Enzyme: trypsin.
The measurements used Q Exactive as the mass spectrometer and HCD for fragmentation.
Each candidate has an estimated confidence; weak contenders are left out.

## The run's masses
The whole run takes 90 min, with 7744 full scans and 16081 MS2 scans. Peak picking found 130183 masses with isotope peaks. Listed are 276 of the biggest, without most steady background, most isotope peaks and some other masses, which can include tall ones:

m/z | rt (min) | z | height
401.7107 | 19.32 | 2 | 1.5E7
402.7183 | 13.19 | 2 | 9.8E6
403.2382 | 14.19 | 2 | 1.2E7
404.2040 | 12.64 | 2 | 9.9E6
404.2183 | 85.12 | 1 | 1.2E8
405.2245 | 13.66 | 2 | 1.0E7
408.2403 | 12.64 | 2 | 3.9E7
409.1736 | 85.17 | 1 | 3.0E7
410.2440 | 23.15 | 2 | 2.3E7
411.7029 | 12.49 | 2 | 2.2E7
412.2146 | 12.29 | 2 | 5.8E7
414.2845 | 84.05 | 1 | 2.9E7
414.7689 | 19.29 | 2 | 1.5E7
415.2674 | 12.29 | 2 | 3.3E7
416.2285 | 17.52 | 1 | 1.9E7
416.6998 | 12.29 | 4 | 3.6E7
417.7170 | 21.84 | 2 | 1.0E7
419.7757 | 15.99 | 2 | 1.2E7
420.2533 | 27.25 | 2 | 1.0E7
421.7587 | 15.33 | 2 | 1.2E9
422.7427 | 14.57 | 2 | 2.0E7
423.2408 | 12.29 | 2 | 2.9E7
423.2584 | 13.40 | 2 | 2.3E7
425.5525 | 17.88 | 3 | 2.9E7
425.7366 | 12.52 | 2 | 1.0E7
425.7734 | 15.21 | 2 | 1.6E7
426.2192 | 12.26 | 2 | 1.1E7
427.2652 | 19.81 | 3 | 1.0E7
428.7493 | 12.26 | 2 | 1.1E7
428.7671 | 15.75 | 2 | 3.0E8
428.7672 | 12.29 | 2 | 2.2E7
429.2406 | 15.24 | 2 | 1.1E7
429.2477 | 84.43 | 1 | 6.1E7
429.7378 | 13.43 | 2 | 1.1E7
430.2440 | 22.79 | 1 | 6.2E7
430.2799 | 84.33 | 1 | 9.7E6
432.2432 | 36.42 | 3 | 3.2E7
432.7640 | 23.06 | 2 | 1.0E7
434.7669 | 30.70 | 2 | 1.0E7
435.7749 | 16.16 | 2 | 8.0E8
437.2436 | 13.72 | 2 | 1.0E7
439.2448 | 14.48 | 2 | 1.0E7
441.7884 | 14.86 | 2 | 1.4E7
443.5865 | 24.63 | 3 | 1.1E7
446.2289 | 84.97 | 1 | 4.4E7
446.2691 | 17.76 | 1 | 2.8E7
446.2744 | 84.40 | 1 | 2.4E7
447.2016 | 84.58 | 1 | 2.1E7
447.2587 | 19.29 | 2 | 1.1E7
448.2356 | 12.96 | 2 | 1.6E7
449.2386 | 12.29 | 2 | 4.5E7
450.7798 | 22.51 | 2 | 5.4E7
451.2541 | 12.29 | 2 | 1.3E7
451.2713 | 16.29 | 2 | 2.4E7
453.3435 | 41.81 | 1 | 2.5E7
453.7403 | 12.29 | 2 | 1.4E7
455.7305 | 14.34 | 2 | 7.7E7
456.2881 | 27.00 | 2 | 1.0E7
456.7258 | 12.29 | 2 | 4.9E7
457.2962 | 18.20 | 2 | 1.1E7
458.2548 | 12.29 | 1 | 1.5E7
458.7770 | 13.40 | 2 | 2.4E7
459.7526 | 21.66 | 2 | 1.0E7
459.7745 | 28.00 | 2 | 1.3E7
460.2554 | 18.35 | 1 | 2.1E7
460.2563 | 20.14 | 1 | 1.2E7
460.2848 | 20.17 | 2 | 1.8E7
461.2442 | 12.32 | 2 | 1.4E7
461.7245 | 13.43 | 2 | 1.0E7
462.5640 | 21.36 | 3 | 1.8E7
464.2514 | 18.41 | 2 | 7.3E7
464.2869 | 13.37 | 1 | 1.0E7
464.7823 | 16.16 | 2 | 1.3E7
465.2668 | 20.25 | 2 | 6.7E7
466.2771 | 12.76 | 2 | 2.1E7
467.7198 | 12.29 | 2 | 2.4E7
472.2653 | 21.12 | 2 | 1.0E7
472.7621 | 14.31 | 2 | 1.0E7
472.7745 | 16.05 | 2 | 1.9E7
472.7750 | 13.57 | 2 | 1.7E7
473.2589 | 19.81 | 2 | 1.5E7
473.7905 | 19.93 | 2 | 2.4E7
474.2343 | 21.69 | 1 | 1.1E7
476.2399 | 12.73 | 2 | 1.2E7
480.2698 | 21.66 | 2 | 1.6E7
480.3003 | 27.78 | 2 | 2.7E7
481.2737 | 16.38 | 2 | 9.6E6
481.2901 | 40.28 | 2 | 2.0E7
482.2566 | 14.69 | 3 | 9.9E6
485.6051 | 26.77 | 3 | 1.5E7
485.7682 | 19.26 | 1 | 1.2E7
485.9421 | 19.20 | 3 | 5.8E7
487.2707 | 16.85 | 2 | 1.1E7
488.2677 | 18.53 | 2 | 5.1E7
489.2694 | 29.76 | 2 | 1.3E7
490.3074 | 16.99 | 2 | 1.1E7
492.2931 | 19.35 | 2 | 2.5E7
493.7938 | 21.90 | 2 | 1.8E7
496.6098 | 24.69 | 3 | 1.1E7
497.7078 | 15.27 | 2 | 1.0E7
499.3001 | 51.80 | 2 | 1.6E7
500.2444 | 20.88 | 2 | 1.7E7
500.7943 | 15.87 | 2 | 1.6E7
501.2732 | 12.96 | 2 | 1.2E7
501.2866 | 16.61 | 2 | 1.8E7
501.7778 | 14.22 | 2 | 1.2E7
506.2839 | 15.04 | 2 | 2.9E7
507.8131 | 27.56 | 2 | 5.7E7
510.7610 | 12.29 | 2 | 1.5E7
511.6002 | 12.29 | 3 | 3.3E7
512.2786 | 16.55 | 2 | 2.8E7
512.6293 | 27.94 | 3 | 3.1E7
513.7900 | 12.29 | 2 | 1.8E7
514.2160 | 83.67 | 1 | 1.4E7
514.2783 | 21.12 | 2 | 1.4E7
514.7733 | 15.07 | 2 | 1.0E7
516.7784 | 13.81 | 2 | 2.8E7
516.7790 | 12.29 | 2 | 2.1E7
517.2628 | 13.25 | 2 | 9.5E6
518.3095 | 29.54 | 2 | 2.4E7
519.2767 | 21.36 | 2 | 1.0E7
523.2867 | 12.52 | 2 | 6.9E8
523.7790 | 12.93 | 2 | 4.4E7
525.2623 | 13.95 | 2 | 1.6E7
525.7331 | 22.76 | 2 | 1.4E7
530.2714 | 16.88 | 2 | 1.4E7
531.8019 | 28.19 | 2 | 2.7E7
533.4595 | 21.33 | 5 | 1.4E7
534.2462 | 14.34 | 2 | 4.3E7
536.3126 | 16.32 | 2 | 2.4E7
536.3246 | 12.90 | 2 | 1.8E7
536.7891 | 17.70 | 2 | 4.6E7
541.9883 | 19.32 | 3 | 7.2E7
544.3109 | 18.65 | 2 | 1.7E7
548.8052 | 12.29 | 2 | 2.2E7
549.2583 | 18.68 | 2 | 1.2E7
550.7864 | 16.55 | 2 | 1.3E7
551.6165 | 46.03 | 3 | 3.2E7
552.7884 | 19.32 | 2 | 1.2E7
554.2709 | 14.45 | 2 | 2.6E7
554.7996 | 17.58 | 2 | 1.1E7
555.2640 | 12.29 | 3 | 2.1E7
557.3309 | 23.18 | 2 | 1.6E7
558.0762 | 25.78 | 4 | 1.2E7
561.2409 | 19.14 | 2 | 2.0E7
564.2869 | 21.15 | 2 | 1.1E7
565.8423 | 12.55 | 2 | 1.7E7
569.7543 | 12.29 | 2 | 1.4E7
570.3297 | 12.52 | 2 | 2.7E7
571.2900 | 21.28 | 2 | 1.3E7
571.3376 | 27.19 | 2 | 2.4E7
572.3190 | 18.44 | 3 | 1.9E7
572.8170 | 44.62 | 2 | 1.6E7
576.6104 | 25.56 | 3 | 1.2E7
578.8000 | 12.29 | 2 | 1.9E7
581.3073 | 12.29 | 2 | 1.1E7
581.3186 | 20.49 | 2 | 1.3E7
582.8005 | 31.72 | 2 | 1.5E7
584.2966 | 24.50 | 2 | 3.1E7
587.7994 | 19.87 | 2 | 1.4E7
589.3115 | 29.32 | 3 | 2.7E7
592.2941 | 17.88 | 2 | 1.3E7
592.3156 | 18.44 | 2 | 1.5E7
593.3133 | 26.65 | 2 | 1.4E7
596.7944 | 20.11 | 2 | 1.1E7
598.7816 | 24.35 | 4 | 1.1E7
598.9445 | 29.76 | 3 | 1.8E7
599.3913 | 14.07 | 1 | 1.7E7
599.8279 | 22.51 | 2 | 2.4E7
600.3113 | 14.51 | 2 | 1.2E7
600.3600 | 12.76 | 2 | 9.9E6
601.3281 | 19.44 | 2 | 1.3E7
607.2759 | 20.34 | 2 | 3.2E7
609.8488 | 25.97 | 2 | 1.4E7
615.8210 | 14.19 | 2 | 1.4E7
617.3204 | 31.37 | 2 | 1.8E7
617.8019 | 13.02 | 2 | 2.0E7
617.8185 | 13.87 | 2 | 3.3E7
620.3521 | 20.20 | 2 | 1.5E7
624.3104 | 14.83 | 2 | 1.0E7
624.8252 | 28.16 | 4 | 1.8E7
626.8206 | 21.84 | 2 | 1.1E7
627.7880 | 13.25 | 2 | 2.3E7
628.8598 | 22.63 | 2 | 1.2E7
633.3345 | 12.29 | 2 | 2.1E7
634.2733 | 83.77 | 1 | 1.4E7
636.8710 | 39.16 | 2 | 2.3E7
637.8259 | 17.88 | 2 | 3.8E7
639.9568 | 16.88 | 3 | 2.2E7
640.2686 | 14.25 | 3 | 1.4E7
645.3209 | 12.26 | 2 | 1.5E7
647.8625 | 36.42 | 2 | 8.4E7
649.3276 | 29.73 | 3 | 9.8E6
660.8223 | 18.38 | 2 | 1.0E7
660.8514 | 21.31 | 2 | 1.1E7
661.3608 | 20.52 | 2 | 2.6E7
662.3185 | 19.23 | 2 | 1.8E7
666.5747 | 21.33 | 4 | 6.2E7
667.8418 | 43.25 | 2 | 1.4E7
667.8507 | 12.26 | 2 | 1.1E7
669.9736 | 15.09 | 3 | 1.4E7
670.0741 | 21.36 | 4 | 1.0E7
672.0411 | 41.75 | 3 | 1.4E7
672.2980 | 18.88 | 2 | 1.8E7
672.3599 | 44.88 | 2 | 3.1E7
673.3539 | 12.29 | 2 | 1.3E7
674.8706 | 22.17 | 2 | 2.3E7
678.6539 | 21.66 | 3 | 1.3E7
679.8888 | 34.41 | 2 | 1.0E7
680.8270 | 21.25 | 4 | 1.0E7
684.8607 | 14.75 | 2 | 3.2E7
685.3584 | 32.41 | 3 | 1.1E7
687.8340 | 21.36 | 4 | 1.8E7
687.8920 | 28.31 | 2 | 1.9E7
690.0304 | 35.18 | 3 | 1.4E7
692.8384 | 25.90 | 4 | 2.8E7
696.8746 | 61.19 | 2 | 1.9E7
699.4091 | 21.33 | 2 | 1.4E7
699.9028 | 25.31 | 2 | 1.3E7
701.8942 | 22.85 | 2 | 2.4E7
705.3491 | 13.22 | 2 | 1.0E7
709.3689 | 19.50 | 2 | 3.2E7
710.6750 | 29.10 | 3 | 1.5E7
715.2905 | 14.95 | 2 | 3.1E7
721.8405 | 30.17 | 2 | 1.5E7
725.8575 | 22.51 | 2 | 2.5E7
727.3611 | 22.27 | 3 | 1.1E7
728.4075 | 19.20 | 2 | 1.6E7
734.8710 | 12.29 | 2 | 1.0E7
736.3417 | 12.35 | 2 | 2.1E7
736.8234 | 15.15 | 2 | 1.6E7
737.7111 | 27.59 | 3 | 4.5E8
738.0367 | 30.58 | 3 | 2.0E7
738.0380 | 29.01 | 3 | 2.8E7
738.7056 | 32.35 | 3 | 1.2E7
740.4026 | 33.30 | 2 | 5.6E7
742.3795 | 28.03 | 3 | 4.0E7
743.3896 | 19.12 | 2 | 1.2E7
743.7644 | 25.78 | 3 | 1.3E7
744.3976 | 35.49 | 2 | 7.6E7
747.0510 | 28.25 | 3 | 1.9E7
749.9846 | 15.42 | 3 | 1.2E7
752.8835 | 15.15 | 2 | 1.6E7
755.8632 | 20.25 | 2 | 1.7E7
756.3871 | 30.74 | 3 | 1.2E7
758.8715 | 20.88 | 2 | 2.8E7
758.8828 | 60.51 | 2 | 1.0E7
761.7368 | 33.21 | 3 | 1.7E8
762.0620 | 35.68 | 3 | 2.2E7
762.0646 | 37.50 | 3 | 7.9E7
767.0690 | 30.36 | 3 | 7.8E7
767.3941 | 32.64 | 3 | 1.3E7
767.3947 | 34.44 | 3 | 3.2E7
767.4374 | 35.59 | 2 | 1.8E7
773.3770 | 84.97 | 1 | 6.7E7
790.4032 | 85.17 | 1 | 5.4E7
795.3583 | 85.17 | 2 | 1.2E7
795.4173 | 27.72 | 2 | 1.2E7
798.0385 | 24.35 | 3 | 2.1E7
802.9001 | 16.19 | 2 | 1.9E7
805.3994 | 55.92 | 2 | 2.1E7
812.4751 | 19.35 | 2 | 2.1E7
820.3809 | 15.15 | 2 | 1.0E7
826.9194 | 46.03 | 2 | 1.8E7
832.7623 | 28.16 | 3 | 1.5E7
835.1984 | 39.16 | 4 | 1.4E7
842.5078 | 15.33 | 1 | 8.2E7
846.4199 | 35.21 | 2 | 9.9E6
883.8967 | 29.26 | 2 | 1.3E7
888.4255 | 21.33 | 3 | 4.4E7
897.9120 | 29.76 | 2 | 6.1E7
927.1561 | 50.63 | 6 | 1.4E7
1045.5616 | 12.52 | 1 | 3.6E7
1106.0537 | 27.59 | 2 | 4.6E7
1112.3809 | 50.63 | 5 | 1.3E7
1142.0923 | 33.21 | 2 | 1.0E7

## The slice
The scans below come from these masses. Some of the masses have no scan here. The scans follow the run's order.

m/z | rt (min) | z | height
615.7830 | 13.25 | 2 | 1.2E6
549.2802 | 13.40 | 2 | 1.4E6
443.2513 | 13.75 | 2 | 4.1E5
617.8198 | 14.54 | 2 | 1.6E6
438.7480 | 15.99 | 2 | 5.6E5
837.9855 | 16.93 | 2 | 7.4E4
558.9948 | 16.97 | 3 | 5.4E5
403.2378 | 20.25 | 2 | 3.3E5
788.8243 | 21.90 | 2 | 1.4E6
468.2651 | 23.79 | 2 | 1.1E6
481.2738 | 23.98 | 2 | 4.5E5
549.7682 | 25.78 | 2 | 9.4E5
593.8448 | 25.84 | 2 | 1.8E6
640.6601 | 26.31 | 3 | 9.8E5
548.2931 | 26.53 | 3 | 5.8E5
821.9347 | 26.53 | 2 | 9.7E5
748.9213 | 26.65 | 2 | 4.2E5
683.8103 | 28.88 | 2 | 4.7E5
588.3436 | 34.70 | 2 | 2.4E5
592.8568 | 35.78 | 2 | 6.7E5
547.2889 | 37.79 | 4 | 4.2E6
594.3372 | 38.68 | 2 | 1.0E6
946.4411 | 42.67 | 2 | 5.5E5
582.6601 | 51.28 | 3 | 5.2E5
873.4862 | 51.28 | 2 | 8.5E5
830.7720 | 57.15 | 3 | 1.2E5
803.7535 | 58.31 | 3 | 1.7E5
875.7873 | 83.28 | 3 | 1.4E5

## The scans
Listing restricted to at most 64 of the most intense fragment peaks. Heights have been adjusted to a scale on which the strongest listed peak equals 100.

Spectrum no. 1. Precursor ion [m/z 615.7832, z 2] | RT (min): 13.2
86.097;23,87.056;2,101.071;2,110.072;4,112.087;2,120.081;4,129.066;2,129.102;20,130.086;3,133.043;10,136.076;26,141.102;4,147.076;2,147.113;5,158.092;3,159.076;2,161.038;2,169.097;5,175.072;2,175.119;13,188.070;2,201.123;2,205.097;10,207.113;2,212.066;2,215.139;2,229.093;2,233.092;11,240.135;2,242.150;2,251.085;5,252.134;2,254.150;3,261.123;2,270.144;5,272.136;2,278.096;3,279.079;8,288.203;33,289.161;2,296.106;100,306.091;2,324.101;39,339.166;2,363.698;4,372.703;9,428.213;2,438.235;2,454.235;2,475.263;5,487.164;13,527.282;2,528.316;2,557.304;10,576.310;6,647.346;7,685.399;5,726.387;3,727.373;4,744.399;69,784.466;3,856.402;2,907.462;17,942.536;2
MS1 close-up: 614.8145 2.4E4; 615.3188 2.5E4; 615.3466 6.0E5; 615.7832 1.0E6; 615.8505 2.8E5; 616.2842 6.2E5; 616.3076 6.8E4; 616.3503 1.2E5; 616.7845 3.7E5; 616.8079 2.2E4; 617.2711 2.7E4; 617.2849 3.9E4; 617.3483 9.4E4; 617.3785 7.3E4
Potential peptides: {"C[+57.0215]YYPATSVNR": 0.99}
Peak assignments: 296.11 = a2, 744.40 = y7, 324.10 = b2, 136.08 = Y immonium, 907.46 = y8, 175.12 = y1, 487.16 = b3, 133.04 = a1, 372.70 = y7++, 647.35 = y6, 576.31 = y5, 270.14 = int PAT, 475.26 = y4, 169.10 = int PA, 141.10 = int PA-CO, 727.37 = y7-NH3, 363.70 = y7-H2O++, 726.39 = y7-H2O, 158.09 = y1-NH3, 272.14 = y2-NH3, 454.24 = y8++, 87.06 = N immonium, 112.09 = R-NH3 immonium, 306.09 = b2-H2O, 289.16 = y2, 252.13 = int PAT-H2O, 261.12 = int YP
Looks chimeric with: SSLGTVKPGDLR (2+), giving 175.07 = b2, 288.20 = y2, 557.30 = y5, 685.40 = y6, 784.47 = y7, 942.54 = y9

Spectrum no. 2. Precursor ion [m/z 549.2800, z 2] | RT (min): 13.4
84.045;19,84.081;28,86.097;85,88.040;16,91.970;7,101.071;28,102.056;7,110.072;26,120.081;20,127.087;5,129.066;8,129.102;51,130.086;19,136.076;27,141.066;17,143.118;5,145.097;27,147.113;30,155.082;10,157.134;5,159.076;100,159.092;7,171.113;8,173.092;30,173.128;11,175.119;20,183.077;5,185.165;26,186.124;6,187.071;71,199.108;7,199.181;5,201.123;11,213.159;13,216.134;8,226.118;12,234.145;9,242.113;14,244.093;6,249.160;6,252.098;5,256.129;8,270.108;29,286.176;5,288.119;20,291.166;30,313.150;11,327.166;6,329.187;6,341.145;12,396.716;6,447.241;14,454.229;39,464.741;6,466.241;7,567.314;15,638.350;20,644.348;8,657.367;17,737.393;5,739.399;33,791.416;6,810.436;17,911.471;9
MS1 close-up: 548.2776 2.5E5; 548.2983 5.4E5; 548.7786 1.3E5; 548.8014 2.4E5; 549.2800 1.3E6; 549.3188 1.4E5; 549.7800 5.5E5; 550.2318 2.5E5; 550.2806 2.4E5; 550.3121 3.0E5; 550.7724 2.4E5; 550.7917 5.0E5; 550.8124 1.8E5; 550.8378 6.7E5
Potential peptides: {"DATATAIYGSK": 0.99}
Peak assignments: 159.08 = a2, 86.10 = L/I immonium, 187.07 = b2, 129.10 = y1-H2O, 454.23 = y4, 739.40 = y7, 173.09 = int AT, 291.17 = y3, 147.11 = y1, 270.11 = b3-H2O, 84.08 = K-NH3 immonium, 136.08 = Y immonium, 145.10 = int AT-CO, 288.12 = b3, 638.35 = y6, 130.09 = y1-NH3, 810.44 = y8, 88.04 = a1, 567.31 = y5, 447.24 = y9-H2O++, 341.15 = b4-H2O, 155.08 = int AT-H2O, 234.15 = y2, 216.13 = y2-H2O, 396.72 = y8-H2O++, 286.18 = int TAI

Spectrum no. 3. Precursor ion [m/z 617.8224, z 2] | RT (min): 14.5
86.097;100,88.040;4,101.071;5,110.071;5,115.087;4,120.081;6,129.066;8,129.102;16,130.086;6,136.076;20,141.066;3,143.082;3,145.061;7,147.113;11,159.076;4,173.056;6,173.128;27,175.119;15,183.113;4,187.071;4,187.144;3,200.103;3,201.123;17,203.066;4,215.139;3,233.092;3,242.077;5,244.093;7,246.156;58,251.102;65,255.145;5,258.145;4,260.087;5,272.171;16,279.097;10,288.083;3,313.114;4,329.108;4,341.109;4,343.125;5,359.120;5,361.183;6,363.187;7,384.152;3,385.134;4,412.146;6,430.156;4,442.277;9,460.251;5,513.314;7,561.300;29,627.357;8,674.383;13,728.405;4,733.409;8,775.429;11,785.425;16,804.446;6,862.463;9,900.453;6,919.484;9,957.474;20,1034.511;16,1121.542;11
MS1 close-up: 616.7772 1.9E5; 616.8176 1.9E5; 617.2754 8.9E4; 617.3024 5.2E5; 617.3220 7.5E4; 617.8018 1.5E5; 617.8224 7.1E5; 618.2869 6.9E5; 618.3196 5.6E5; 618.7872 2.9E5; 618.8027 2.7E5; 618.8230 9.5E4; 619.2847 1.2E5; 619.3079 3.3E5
Potential peptides: {"ISDGSTITVDAR": 0.90}
Peak assignments: 86.10 = L/I immonium, 246.16 = y2, 561.30 = y5, 173.13 = a2, 201.12 = b2, 1034.51 = y10, 175.12 = y1, 674.38 = y6, 775.43 = y7, 1121.54 = y11, 919.48 = y9, 862.46 = y8, 145.06 = int GS, 361.18 = y3, 173.06 = int DG, 460.25 = y4, 260.09 = int SDG, 242.08 = int SDG-H2O, 88.04 = D immonium, 183.11 = b2-H2O, 203.07 = int SD, 187.07 = int DA, 159.08 = int DA-CO, 187.14 = int TI-CO, 215.14 = int TI

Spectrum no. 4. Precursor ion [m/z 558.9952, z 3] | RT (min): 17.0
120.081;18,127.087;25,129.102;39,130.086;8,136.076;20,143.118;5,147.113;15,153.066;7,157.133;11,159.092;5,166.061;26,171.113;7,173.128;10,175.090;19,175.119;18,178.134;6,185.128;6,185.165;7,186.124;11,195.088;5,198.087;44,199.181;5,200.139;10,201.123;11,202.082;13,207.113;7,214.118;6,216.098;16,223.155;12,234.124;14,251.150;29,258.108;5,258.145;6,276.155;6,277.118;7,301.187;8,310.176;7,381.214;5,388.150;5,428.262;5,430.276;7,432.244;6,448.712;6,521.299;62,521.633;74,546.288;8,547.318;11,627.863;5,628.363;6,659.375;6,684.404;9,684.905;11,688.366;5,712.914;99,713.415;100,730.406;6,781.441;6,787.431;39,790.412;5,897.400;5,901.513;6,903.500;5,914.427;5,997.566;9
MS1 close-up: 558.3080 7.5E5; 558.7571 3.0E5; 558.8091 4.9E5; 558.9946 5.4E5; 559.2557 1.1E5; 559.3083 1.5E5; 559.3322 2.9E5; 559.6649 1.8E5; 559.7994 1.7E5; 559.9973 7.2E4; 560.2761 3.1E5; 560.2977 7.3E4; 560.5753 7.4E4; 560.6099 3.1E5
Potential peptides: {"IHGLTRPIVEEAIAR": 0.99}
Peak assignments: 713.42 = y13++ iso1, 712.91 = y13++, 521.63 = y14+++ iso1, 521.30 = y14+++, 787.43 = y7, 251.15 = b2, 175.12 = y1, 223.16 = a2, 684.91 = y12++ iso1, 684.40 = y12++, 997.57 = y9, 430.28 = y4, 781.44 = y14++, 628.36 = y11++ iso1, 428.26 = int GLTR, 627.86 = y11++, 688.37 = y6

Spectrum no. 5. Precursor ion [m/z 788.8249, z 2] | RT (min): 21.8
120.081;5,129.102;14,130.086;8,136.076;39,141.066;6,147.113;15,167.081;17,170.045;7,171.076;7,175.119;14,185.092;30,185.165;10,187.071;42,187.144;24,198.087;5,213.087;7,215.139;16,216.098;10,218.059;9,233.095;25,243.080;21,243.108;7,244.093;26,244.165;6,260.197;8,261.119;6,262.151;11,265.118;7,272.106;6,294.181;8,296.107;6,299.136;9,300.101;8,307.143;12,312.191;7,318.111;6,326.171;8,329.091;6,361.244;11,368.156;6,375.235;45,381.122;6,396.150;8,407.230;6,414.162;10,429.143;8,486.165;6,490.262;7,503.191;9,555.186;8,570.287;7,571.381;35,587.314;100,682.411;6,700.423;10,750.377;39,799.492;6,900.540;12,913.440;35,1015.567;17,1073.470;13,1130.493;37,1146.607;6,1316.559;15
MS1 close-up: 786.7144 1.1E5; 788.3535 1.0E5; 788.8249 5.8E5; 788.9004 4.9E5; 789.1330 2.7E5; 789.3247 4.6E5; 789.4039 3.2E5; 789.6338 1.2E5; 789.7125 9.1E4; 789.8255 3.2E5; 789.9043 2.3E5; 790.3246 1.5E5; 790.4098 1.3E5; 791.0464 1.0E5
Potential peptides: {"EMGEGC[+57.0215]YYPDLSR": 0.99}
Peak assignments: 587.31 = y5, 375.24 = y3, 187.07 = int GE, 136.08 = Y immonium, 750.38 = y6, 1130.49 = y9, 913.44 = y7, 185.09 = int PD-CO, 244.09 = int GEG, 233.10 = a2, 243.08 = b2-H2O, 1316.56 = y11, 175.12 = y1, 1073.47 = y8, 262.15 = y2, 218.06 = int GC[+57.0215], 326.17 = int PDL, 300.10 = b3-H2O, 429.14 = b4-H2O, 570.29 = y5-NH3, 213.09 = int PD, 490.26 = y4, 486.17 = b5-H2O, 318.11 = b3, 381.12 = int GC[+57.0215]Y

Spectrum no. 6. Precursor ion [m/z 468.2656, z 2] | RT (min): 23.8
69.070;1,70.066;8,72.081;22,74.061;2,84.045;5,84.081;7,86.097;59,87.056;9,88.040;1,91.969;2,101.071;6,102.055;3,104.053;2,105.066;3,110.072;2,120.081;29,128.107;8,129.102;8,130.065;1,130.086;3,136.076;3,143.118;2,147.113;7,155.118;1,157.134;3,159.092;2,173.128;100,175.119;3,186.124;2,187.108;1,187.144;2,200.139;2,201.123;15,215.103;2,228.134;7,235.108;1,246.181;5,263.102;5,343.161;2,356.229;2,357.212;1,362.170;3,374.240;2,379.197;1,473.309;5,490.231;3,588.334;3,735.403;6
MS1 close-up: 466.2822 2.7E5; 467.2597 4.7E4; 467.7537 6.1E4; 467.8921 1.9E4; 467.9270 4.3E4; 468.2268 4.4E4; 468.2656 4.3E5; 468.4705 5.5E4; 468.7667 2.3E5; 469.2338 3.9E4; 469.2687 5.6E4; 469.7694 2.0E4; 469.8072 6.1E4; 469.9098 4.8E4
Potential peptides: {"SIFDVQVK": 0.75, "SLFDVQVK": 0.25}
Peak assignments (first sequence): 173.13 = a2, 86.10 = L/I immonium, 120.08 = F immonium, 72.08 = V immonium, 201.12 = b2, 129.10 = y1-H2O, 84.08 = K-NH3 immonium, 147.11 = y1, 228.13 = int VQ, 735.40 = y6, 101.07 = Q immonium, 263.10 = int FD, 473.31 = y4, 84.05 = Q-NH3 immonium, 246.18 = y2, 130.09 = y1-NH3, 362.17 = int FDV, 490.23 = int FDVQ, 588.33 = y5, 343.16 = int DVQ, 374.24 = y3, 215.10 = int DV, 200.14 = int VQ-CO, 356.23 = y3-H2O, 187.11 = int DV-CO, 235.11 = int FD-CO, 357.21 = y3-NH3, 88.04 = D immonium

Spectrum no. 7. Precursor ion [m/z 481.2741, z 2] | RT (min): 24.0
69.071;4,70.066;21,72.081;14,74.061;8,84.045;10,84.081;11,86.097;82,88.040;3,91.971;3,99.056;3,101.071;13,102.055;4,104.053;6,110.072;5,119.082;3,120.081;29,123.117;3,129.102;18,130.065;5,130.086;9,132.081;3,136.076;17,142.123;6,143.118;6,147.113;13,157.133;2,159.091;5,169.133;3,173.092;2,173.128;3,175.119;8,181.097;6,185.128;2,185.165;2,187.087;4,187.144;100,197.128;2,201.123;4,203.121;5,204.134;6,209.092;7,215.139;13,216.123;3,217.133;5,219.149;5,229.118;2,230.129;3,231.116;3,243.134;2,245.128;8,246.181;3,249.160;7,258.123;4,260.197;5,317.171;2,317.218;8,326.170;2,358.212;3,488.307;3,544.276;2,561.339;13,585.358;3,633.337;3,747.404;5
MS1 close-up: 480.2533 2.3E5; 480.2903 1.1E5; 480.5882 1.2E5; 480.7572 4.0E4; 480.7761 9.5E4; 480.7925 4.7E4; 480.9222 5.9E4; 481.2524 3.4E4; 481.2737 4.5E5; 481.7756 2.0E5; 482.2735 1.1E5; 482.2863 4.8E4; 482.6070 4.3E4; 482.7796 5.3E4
Potential peptides: {"TIADPFIGK": 0.70, "none of these": 0.30}
Peak assignments: 187.14 = a2, 86.10 = L/I immonium, 120.08 = F immonium, 70.07 = P immonium, 129.10 = y1-H2O, 147.11 = y1, 215.14 = b2, 561.34 = y5, 84.08 = K-NH3 immonium, 130.09 = y1-NH3, 74.06 = a1, 317.22 = y3, 245.13 = int PF, 204.13 = y2, 747.40 = y7, 217.13 = int PF-CO, 88.04 = D immonium, 358.21 = int PFI, 185.13 = int IA, 157.13 = int IA-CO, 197.13 = b2-H2O

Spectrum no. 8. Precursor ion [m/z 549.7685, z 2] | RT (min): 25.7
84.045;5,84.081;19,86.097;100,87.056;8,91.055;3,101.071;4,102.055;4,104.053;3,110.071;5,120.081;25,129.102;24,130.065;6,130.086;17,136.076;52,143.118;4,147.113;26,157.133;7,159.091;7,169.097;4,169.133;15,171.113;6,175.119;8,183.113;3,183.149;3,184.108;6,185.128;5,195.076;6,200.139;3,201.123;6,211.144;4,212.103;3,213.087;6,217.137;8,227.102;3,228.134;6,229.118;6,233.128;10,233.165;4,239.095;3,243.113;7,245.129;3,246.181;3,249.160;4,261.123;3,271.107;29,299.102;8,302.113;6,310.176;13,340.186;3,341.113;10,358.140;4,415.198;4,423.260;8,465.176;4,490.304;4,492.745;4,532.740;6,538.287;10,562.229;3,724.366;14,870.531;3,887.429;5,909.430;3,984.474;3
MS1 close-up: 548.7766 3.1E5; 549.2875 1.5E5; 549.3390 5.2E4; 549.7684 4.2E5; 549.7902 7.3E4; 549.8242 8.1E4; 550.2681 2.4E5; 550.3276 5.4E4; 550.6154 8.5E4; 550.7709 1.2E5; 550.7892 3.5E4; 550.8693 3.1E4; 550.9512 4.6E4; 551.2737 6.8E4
Potential peptides: {"NPYWDLYK": 0.99}
Peak assignments: 86.10 = L/I immonium, 136.08 = Y immonium, 147.11 = y1, 129.10 = y1-H2O, 84.08 = K-NH3 immonium, 130.09 = y1-NH3, 724.37 = y5, 310.18 = y2, 233.13 = int PY-CO, 538.29 = y4, 423.26 = y3, 87.06 = a1, 159.09 = W immonium, 184.11 = a2, 201.12 = int DL-CO, 302.11 = int WD, 195.08 = b2-NH3, 229.12 = int DL, 887.43 = y6, 492.75 = y7++, 415.20 = int WDL, 465.18 = int YWD, 358.14 = b3-NH3, 212.10 = b2, 261.12 = int PY, 562.23 = int PYWD, 984.47 = y7

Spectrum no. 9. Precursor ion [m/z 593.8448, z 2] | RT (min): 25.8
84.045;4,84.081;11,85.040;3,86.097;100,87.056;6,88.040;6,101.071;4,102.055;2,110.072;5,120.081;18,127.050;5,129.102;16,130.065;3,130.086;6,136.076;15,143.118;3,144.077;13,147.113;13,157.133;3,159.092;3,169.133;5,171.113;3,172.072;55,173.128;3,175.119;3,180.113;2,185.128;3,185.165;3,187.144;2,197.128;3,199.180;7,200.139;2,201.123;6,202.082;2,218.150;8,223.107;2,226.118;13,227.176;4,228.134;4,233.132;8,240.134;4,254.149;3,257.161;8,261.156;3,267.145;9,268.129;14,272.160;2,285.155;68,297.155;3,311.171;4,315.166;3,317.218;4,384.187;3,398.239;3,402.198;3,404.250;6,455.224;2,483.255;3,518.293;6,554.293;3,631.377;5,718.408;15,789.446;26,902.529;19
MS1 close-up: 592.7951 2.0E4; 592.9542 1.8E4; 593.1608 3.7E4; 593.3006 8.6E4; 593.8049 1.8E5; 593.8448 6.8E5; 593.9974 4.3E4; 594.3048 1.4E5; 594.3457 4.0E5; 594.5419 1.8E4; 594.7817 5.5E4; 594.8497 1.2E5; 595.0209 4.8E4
Potential peptides: {"NGLLASLNSVAK": 0.99}
Peak assignments: 86.10 = L/I immonium, 285.16 = b3, 172.07 = b2, 789.45 = y8, 902.53 = y9, 129.10 = y1-H2O, 718.41 = y7, 268.13 = b3-NH3, 144.08 = a2, 147.11 = y1, 84.08 = K-NH3 immonium, 267.15 = b3-H2O, 218.15 = y2, 257.16 = a3, 199.18 = int LL-CO, 87.06 = a1, 130.09 = y1-NH3, 201.12 = y2-NH3, 404.25 = y4, 518.29 = y5, 631.38 = y6, 317.22 = y3, 228.13 = int LN, 227.18 = int LL, 143.12 = int GL-CO, 185.13 = int LA, 297.16 = int SLN-H2O, 315.17 = int SLN, 254.15 = int LAS-H2O, 157.13 = int LA-CO, 398.24 = b4, 402.20 = int SLNS, 171.11 = int GL, 200.14 = y2-H2O, 272.16 = int LAS, 202.08 = int NS

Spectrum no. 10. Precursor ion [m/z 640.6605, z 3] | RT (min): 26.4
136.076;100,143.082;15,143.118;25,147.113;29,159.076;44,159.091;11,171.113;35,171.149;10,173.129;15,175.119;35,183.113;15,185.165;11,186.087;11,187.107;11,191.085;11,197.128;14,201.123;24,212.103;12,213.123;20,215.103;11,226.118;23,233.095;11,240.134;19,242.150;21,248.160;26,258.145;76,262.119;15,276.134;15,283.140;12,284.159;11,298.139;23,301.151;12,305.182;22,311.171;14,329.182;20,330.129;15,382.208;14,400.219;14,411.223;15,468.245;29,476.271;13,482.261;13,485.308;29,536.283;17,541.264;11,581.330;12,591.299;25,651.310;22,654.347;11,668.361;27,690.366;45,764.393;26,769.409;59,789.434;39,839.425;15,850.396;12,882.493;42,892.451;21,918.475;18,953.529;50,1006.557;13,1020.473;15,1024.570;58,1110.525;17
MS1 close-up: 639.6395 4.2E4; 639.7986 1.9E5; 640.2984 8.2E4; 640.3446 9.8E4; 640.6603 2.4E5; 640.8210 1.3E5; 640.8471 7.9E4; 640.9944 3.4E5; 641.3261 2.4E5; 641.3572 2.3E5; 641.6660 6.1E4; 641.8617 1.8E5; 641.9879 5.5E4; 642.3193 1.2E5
Potential peptides: {"DKPAELANYEVVDDITK": 0.99}
Peak assignments: 136.08 = Y immonium, 690.37 = y6, 789.43 = y7, 147.11 = y1, 248.16 = y2, 591.30 = y5, 298.14 = int PAE, 226.12 = b2-H2O, 918.48 = y8, 330.13 = int VDD, 411.22 = int PAEL, 839.43 = b8, 482.26 = int PAELA, 476.27 = y4, 654.35 = b6, 541.26 = b5

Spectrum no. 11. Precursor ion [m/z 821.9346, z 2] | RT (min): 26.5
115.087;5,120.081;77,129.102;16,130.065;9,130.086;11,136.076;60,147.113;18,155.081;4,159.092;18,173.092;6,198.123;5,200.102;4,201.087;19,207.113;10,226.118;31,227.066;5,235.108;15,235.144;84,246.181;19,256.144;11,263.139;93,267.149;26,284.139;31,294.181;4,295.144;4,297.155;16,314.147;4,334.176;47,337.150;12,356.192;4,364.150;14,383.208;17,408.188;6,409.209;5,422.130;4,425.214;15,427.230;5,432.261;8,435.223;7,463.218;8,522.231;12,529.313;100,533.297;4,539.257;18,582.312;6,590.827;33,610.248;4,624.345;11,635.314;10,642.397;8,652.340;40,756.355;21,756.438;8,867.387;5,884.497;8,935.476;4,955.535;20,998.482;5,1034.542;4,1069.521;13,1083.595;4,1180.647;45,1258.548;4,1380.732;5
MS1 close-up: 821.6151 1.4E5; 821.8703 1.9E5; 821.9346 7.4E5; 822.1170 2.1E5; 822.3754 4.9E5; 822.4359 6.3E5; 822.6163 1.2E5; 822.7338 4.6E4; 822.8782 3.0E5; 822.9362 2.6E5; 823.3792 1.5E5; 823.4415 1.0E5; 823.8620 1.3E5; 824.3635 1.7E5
Potential peptides: {"VYAEPQAQNIPWVK": 0.99}
Peak assignments: 529.31 = y4, 263.14 = b2, 235.14 = a2, 136.08 = Y immonium, 334.18 = b3, 1180.65 = y10, 652.34 = int PQAQNI, 590.83 = y10++, 226.12 = int PQ, 284.14 = int PW, 955.54 = y8, 246.18 = y2, 201.09 = int AE, 539.26 = int PQAQN, 159.09 = W immonium, 147.11 = y1, 383.21 = int PWV, 297.16 = int PQA, 129.10 = y1-H2O, 425.21 = int PQAQ, 235.11 = int YA, 364.15 = int YAE, 130.09 = y1-NH3, 256.14 = int PW-CO, 207.11 = int YA-CO, 756.44 = y6, 642.40 = y5, 432.26 = y3, 463.22 = b4, 884.50 = y7, 435.22 = a4, 173.09 = int AE-CO, 582.31 = y10-NH3++, 198.12 = int PQ-CO, 1380.73 = y12, 427.23 = int AQNI, 1083.60 = y9, 314.15 = int AQN, 200.10 = int QA, 356.19 = int QNI
Looks chimeric with: EDGSSVALEPSYFDK (2+), giving 409.21 = y3, 756.36 = y6, 998.48 = y8, 1069.52 = y9

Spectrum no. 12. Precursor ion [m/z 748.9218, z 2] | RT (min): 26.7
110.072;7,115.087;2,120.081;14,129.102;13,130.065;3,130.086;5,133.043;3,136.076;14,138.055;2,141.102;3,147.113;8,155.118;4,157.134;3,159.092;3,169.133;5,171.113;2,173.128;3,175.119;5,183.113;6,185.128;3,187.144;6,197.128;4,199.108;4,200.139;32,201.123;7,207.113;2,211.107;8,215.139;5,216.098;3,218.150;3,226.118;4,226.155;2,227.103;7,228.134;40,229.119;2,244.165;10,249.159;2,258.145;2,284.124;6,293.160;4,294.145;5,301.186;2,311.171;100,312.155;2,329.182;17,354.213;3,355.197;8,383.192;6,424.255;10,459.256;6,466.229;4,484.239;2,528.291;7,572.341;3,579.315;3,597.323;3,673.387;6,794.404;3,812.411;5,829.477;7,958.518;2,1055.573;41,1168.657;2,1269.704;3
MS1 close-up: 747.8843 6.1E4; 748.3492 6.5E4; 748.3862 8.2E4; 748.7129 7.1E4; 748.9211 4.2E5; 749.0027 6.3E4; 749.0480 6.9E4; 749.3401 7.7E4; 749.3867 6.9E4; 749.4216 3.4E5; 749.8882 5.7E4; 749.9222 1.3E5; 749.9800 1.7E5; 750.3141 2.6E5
Potential peptides: no confident match

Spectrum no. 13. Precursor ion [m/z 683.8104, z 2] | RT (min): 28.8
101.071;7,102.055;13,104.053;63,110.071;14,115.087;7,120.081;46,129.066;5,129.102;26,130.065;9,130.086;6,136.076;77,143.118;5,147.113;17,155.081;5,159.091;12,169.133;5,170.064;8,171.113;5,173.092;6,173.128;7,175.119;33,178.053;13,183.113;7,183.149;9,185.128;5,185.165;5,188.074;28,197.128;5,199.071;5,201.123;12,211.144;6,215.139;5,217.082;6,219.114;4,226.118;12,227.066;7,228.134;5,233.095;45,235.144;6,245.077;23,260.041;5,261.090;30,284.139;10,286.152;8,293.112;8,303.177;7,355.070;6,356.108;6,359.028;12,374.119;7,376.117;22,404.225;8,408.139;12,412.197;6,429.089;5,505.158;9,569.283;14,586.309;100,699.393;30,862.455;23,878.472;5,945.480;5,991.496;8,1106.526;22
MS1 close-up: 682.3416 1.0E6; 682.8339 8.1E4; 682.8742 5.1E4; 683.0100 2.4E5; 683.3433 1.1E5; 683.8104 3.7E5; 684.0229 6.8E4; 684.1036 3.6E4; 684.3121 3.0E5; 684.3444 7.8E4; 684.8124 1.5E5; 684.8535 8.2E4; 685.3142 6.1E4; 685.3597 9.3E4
Potential peptides: {"MEDEYLPWQR": 0.99}
Peak assignments: 586.31 = y4, 136.08 = Y immonium, 104.05 = M immonium, 233.10 = a2, 175.12 = y1, 261.09 = b2, 699.39 = y5, 245.08 = int ED, 862.46 = y6, 1106.53 = y8, 376.12 = b3, 569.28 = y4-NH3, 102.06 = E immonium, 159.09 = W immonium, 408.14 = int DEY, 284.14 = int PW, 183.15 = int LP-CO, 505.16 = b4, 991.50 = y7, 286.15 = y2-NH3, 293.11 = int EY, 374.12 = int EDE, 101.07 = Q immonium, 227.07 = int ED-H2O, 303.18 = y2, 356.11 = int EDE-H2O, 211.14 = int LP, 412.20 = int PWQ, 217.08 = int ED-CO

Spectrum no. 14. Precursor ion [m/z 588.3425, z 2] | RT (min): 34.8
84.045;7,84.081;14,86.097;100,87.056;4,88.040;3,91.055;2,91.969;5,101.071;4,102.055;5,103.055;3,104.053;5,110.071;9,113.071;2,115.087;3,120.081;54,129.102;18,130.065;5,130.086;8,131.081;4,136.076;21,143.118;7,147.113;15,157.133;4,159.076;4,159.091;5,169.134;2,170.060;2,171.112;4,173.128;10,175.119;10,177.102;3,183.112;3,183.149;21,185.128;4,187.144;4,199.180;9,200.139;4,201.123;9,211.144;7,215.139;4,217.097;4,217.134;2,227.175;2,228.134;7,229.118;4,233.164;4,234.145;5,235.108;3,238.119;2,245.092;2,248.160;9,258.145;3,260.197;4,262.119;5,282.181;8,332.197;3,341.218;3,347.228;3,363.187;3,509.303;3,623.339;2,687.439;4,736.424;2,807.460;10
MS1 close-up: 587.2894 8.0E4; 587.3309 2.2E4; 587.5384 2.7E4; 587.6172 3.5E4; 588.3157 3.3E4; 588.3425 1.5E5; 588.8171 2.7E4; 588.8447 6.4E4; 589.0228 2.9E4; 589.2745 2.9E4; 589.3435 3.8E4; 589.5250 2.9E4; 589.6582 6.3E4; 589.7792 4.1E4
Potential peptides: {"GTPIALFIDTK": 0.90}
Peak assignments: 86.10 = L/I immonium, 120.08 = F immonium, 183.15 = int PI-CO, 129.10 = y1-H2O, 147.11 = y1, 84.08 = K-NH3 immonium, 807.46 = y7, 201.12 = int ID-CO, 248.16 = y2, 130.09 = y1-NH3, 282.18 = int PIA, 211.14 = int PI, 228.13 = a3, 229.12 = int ID, 131.08 = a2, 159.08 = b2, 185.13 = int IA, 157.13 = int IA-CO, 509.30 = y9++, 88.04 = D immonium, 332.20 = int ALF, 363.19 = y3, 623.34 = y5, 736.42 = y6, 238.12 = b3-H2O

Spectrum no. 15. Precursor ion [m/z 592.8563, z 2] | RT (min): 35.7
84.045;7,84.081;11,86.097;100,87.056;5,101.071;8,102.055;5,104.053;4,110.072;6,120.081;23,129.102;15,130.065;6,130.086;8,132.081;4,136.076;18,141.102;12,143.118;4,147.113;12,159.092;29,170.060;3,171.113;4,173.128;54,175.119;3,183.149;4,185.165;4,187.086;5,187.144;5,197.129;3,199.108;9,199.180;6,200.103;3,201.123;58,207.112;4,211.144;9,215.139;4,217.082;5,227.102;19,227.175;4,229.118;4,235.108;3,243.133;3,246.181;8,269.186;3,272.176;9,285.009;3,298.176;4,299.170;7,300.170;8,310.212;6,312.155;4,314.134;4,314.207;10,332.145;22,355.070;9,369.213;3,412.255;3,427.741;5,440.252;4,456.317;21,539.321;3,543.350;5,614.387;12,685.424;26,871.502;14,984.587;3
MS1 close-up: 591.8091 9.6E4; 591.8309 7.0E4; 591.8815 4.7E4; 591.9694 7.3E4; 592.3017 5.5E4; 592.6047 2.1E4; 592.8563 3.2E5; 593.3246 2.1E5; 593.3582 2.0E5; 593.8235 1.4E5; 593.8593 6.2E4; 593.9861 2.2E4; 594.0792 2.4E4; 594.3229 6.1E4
Potential peptides: {"SLLWAASPLVK": 0.99}
Peak assignments: 86.10 = L/I immonium, 201.12 = b2, 173.13 = a2, 159.09 = W immonium, 685.42 = y7, 456.32 = y4, 129.10 = y1-H2O, 871.50 = y8, 147.11 = y1, 614.39 = y6, 84.08 = K-NH3 immonium, 314.21 = b3, 211.14 = int PL, 272.18 = y5++, 130.09 = y1-NH3, 246.18 = y2, 300.17 = int LW, 199.18 = int LL-CO, 310.21 = int PLV, 543.35 = y5, 427.74 = y8-NH3++, 298.18 = int SPL, 183.15 = int PL-CO, 227.18 = int LL, 984.59 = y9, 369.21 = int ASPL

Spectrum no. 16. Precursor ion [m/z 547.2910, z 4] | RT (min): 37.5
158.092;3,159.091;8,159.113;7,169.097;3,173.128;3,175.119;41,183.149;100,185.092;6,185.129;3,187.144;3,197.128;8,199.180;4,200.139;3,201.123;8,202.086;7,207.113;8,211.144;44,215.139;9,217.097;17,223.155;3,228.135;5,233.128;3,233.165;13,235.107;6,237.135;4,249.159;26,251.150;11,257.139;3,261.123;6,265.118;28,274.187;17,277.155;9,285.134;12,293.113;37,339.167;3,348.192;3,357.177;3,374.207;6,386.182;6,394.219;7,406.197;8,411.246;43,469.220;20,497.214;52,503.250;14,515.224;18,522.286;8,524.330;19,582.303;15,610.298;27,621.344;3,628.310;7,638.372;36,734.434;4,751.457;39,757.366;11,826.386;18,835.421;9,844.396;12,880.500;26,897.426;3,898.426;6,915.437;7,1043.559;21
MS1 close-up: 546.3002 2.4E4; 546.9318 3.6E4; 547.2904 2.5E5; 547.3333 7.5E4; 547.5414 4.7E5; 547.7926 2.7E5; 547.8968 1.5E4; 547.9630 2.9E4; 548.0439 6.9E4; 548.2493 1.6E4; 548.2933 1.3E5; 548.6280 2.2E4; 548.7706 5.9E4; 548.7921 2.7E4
Potential peptides: {"ETFHIFSAPLYEINLHVR": 0.99}
Peak assignments: 183.15 = int PL-CO, 497.21 = b4-H2O, 211.14 = int PL, 411.25 = y3, 175.12 = y1, 751.46 = y6, 293.11 = int YE, 638.37 = y5, 265.12 = int YE-CO, 610.30 = b5-H2O, 249.16 = int LY-CO, 880.50 = y7, 1043.56 = y8, 524.33 = y4, 515.22 = b4, 274.19 = y2, 217.10 = int FS-H2O, 503.25 = int PLYE, 844.40 = b7-H2O, 285.13 = int FH, 251.15 = int HI, 757.37 = b6-H2O, 277.16 = int LY, 522.29 = y8++, 406.20 = int LYE, 207.11 = int FS-CO, 394.22 = y3-NH3, 915.44 = b8-H2O, 628.31 = b5, 235.11 = int FS, 374.21 = int PLY, 386.18 = int TFH, 228.14 = int IN, 734.43 = y6-NH3, 237.14 = int HV, 257.14 = int FH-CO, 357.18 = int EIN, 621.34 = y5-NH3, 339.17 = int EIN-H2O, 200.14 = int IN-CO, 169.10 = int AP, 348.19 = int IFS, 223.16 = int HI-CO, 158.09 = y1-NH3

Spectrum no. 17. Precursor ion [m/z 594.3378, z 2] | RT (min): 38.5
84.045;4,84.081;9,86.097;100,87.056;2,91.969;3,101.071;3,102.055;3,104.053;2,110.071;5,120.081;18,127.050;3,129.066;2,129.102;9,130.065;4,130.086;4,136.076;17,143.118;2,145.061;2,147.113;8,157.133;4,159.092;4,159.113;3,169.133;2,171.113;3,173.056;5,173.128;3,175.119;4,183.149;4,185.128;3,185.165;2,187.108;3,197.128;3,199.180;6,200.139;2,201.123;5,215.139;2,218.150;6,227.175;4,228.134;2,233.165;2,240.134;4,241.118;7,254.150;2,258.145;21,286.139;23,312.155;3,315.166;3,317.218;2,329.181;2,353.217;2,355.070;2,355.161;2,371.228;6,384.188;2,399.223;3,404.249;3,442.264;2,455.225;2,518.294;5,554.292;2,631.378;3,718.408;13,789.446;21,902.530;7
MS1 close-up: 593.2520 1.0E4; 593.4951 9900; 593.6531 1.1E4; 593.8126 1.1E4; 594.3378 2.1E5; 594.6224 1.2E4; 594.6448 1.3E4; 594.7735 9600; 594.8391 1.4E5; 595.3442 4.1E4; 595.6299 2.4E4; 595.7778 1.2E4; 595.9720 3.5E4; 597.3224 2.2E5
Relative to scan 9, the neutral mass is about 0.99 Da heavier. Shared peaks include that scan's y2, y3, y4, y5, y6, y7, y8 and y9. Moved by the same mass: scan 9's b2 to 173.06, b3 to 286.14, b4 to 399.22.
Potential peptides: {"N[+0.9840]GLLASLNSVAK": 0.98}
Peak assignments: 86.10 = L/I immonium, 286.14 = b3, 789.45 = y8, 258.15 = a3, 718.41 = y7, 84.08 = K-NH3 immonium, 129.10 = y1-H2O, 147.11 = y1, 902.53 = y9, 199.18 = int LL-CO, 218.15 = y2, 371.23 = a4, 201.12 = y2-NH3, 518.29 = y5, 173.06 = b2, 227.18 = int LL, 130.09 = y1-NH3, 157.13 = int LA-CO, 159.11 = int SV-CO, 404.25 = y4, 185.13 = int LA, 187.11 = int SV, 631.38 = y6, 171.11 = int GL, 399.22 = b4, 315.17 = int SLN, 317.22 = y3, 145.06 = a2, 228.13 = int LN, 143.12 = int GL-CO, 87.06 = N immonium, 200.14 = y2-H2O

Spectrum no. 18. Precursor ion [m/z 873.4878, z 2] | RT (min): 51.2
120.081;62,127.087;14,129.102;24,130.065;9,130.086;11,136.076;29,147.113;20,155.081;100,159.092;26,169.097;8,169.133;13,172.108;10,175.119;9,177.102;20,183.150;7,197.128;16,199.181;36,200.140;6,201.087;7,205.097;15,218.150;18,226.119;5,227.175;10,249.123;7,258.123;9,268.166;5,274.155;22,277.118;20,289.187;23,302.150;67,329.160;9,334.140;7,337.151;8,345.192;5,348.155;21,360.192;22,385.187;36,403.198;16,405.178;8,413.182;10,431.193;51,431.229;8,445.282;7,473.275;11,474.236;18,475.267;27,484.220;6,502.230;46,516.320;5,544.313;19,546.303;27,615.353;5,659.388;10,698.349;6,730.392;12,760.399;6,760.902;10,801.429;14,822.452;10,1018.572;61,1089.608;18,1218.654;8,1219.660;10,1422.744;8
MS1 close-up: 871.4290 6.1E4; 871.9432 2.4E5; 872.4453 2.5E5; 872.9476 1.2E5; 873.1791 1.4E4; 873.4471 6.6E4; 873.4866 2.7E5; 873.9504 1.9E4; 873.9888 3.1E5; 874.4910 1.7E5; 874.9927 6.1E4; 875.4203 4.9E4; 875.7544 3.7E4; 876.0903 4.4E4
Potential peptides: {"LIPGFEAPVYIAWAAK": 0.99}
Peak assignments: 302.15 = int PGF, 120.08 = F immonium, 1018.57 = y9, 431.19 = int PGFE, 502.23 = int PGFEA, 199.18 = a2, 136.08 = Y immonium, 475.27 = y4, 546.30 = y5, 159.09 = W immonium, 129.10 = y1-H2O, 289.19 = y3, 360.19 = int PVY, 348.16 = int FEA, 147.11 = y1, 544.31 = int PVYIA, 218.15 = y2, 1089.61 = y10, 730.39 = int PVYIAW, 130.09 = y1-NH3, 473.28 = int PVYI, 1219.66 = y11 iso1, 760.90 = y14++ iso1, 659.39 = y6, 227.18 = b2, 822.45 = y7, 329.16 = int AWA, 405.18 = int GFEA, 431.23 = int APVY, 1422.74 = y13, 1218.65 = y11, 334.14 = int GFE, 760.40 = y14++, 200.14 = y2-H2O, 268.17 = int IPG

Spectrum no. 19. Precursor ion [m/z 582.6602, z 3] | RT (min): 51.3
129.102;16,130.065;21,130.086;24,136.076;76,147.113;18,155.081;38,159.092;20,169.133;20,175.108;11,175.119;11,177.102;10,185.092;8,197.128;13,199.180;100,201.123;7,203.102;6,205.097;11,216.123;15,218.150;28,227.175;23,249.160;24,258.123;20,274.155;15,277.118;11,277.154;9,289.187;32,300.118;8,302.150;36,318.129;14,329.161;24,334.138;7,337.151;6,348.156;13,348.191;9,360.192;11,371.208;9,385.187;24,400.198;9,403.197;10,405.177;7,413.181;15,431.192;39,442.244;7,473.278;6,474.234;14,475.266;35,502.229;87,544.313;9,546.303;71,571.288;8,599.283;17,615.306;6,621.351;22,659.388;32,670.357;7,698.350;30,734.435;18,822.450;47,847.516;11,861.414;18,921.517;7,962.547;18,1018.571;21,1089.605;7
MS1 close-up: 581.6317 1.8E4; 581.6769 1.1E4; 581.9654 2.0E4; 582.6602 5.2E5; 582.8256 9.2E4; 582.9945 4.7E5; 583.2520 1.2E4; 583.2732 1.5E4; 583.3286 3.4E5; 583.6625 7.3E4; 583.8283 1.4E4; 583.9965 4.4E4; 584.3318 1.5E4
The same neutral mass as scan 18, at another charge and at about the same time. The peaks in common include scan 18's y2, y3, y4, y5, y6, y7, y9 and y10.
Potential peptides: {"LIPGFEAPVYIAWAAK": 0.99}
Peak assignments: 199.18 = a2, 502.23 = int PGFEA, 136.08 = Y immonium, 546.30 = y5, 822.45 = y7, 431.19 = int PGFE, 155.08 = int PG, 302.15 = int PGF, 475.27 = y4, 659.39 = y6, 289.19 = y3, 218.15 = y2, 249.16 = int YI-CO, 130.09 = y1-NH3, 329.16 = int AWA, 227.18 = b2, 1018.57 = y9, 159.09 = W immonium, 169.13 = int PV-CO, 258.12 = int AW, 147.11 = y1, 599.28 = int PGFEAP, 129.10 = y1-H2O, 348.16 = int FEA, 197.13 = int PV, 277.12 = int FE, 360.19 = int PVY, 205.10 = int GF, 177.10 = int GF-CO, 277.15 = int YI, 348.19 = int YIA, 544.31 = int PVYIA, 371.21 = int IAW, 400.20 = int AWAA, 442.24 = int IAWA, 1089.61 = y10, 201.12 = y2-NH3, 405.18 = int GFEA, 334.14 = int GFE, 921.52 = y8, 473.28 = int PVYI
Looks chimeric with: TTDLLFWLR (2+), giving 175.12 = y1, 203.10 = b2, 318.13 = b3, 621.35 = y4, 734.44 = y5, 847.52 = y6, 962.55 = y7

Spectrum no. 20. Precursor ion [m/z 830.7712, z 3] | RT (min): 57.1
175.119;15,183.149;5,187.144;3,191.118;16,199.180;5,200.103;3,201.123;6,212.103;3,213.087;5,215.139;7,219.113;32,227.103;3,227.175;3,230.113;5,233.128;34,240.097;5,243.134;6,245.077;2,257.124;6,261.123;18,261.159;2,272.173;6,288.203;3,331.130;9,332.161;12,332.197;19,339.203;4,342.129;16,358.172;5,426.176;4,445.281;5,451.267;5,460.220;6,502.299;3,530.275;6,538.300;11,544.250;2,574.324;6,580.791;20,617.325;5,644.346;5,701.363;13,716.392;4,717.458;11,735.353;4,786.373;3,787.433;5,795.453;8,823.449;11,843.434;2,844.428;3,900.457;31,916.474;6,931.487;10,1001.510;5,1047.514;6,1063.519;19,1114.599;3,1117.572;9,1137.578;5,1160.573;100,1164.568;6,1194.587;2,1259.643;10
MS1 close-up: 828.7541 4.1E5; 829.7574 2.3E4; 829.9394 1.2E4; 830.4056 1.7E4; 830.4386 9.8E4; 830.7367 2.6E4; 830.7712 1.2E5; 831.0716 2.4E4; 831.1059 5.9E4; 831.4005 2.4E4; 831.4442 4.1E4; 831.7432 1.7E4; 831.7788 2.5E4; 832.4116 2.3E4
Potential peptides: {"AFILETQQWLVPYAQYSYLR at M+1": 0.99}
Peak assignments: 1160.57 = y9, 233.13 = int PY-CO, 219.11 = b2, 900.46 = y7, 580.79 = y9++, 332.20 = b3, 1063.52 = y8, 261.12 = int PY, 191.12 = a2, 175.12 = y1, 701.36 = y5, 332.16 = int PYA, 538.30 = y4, 931.49 = b8, 1259.64 = y10, 1117.57 = b9, 215.14 = int LE-CO, 257.12 = int QQ, 243.13 = int LE, 460.22 = int PYAQ, 574.32 = b5, 230.11 = int TQ, 358.17 = int TQQ, 451.27 = y3, 445.28 = b4, 199.18 = int IL-CO, 200.10 = int AQ, 212.10 = int TQ-H2O, 227.18 = int IL, 288.20 = y2, 544.25 = int TQQW, 261.16 = int FI

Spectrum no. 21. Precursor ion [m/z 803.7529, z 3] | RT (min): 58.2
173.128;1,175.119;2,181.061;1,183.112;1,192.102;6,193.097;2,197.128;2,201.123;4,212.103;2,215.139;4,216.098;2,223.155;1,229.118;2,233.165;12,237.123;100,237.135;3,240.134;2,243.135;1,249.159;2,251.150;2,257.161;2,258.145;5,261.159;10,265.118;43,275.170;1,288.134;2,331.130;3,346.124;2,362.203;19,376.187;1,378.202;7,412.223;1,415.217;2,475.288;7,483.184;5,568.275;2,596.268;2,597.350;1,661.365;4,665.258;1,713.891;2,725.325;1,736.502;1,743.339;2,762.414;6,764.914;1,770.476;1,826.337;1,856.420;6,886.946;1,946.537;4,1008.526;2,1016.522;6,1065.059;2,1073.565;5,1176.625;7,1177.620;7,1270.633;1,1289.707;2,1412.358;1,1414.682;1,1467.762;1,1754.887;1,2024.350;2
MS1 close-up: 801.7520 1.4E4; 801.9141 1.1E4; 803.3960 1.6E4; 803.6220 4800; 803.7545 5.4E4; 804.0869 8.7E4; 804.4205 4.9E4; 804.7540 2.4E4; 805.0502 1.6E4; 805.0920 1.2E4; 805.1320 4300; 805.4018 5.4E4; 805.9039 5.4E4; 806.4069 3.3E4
Potential peptides: {"TYIFIDETHITEALTWLSQK": 0.99}
Peak assignments: 237.12 = a2, 265.12 = b2, 362.20 = y3, 233.17 = int IF-CO, 261.16 = int IF, 1177.62 = y10 iso1, 378.20 = b3, 1176.63 = y10, 475.29 = y4, 762.41 = y6, 1016.52 = y17++, 258.15 = y2-NH3, 483.18 = int DETH, 661.37 = y5, 201.12 = int LS, 946.54 = y8, 215.14 = int IT, 713.89 = y12++, 229.12 = int ID, 257.16 = y2-H2O, 216.10 = int SQ, 1289.71 = y11, 346.12 = int DET, 197.13 = int IT-H2O, 415.22 = int ITEA, 288.13 = int TW, 251.15 = int HI, 376.19 = int FID, 223.16 = int HI-CO, 275.17 = y2, 183.11 = int LS-H2O, 173.13 = int LS-CO

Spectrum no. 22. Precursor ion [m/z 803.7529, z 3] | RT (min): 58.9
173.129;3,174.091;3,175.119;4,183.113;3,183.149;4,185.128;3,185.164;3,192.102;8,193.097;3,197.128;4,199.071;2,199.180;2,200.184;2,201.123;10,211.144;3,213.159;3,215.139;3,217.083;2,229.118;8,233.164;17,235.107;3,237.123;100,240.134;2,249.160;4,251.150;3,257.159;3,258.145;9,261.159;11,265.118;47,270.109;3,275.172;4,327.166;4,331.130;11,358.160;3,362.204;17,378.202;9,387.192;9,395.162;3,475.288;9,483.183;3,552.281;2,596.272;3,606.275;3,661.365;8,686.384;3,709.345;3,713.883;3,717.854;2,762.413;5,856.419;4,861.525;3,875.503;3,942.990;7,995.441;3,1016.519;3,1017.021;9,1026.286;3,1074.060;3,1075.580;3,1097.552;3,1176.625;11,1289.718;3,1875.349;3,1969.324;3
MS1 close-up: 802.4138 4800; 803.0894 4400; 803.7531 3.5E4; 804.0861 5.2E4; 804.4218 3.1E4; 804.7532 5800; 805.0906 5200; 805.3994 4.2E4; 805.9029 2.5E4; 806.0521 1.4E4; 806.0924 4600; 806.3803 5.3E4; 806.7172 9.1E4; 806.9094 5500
The same precursor as scan 21. Shared peaks include that scan's y3, y4, y5, y6, y10, y11, y12++ and y17++.
Potential peptides: {"TYIFIDETHITEALTWLSQK": 0.99}
Peak assignments: 237.12 = a2, 265.12 = b2, 233.16 = int IF-CO, 362.20 = y3, 261.16 = int IF, 1176.63 = y10, 201.12 = int LS, 475.29 = y4, 258.15 = y2-NH3, 378.20 = b3, 661.37 = y5, 229.12 = int ID, 942.99 = y16++, 762.41 = y6, 275.17 = y2, 197.13 = int IT-H2O, 1016.52 = y17++, 215.14 = int IT, 713.88 = y12++, 183.11 = int LS-H2O, 875.50 = y7, 251.15 = int HI, 1289.72 = y11, 358.16 = int IDE, 185.13 = int AL, 1075.58 = y9, 257.16 = y2-H2O, 173.13 = int LS-CO, 483.18 = int DETH

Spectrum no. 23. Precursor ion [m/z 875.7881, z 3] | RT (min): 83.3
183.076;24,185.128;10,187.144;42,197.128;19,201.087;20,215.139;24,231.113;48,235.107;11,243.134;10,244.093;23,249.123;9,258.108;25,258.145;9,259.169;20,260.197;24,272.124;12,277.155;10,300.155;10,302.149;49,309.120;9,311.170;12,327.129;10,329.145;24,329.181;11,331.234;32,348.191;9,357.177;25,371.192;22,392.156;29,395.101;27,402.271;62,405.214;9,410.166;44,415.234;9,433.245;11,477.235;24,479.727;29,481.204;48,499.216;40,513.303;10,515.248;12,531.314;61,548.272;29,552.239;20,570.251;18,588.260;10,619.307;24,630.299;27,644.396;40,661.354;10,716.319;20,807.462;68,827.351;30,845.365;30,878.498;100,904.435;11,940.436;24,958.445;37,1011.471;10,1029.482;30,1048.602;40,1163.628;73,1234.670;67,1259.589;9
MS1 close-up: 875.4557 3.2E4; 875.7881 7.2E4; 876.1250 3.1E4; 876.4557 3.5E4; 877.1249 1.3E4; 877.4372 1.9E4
Potential peptides: {"EAGSTAAQEIAFTIADGIAYIEAALK at M+1": 0.99}
Peak assignments: 878.50 = y8, 1163.63 = y11, 807.46 = y7, 1234.67 = y12, 402.27 = y4, 531.31 = y5, 231.11 = int FT-H2O, 187.14 = int TI-CO, 644.40 = y6, 1048.60 = y10, 499.22 = b6-H2O, 958.45 = b10, 331.23 = y3, 1029.48 = b11, 827.35 = b9-H2O, 845.37 = b9, 357.18 = int IADG, 258.11 = b3, 183.08 = b2-H2O, 940.44 = b10-H2O, 215.14 = int TI, 260.20 = y2, 329.15 = int AQE, 477.24 = int AYIE, 244.09 = int ADG, 371.19 = int QEI, 716.32 = b8, 201.09 = b2, 197.13 = int TI-H2O, 570.25 = b7-H2O, 272.12 = int EAA, 235.11 = int AY, 433.25 = int IAFT, 588.26 = b7, 185.13 = int IA, 327.13 = b4-H2O, 243.13 = int EI, 300.16 = int IAD, 513.30 = y5-H2O, 277.16 = int YI, 1011.47 = b11-H2O, 348.19 = int IAY, 405.21 = int GIAY, 1259.59 = b13-H2O, 249.12 = int FT

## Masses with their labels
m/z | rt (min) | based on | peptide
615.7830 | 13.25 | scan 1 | C[+57.0215]YYPATSVNR
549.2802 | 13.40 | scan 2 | DATATAIYGSK
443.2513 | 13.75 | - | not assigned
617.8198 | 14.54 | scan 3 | ISDGSTITVDAR
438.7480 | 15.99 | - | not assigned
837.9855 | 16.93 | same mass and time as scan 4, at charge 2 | IHGLTRPIVEEAIAR
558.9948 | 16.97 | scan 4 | IHGLTRPIVEEAIAR
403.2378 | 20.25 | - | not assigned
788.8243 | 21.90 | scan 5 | EMGEGC[+57.0215]YYPDLSR
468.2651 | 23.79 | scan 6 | SIFDVQVK (I or L uncertain)
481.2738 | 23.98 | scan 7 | TIADPFIGK (uncertain)
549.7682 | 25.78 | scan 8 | NPYWDLYK
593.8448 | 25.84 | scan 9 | NGLLASLNSVAK
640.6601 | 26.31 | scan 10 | DKPAELANYEVVDDITK
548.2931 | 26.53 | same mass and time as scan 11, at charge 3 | VYAEPQAQNIPWVK
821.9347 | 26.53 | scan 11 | VYAEPQAQNIPWVK
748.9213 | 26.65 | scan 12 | not assigned
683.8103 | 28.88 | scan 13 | MEDEYLPWQR
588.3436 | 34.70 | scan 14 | GTPIALFIDTK
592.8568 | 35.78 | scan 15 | SLLWAASPLVK
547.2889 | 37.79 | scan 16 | ETFHIFSAPLYEINLHVR
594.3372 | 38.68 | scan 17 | N[+0.9840]GLLASLNSVAK
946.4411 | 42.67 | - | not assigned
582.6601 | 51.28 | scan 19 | LIPGFEAPVYIAWAAK
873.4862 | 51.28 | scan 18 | LIPGFEAPVYIAWAAK
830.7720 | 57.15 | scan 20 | AFILETQQWLVPYAQYSYLR at M+1
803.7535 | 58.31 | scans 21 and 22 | TYIFIDETHITEALTWLSQK
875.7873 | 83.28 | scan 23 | EAGSTAAQEIAFTIADGIAYIEAALK at M+1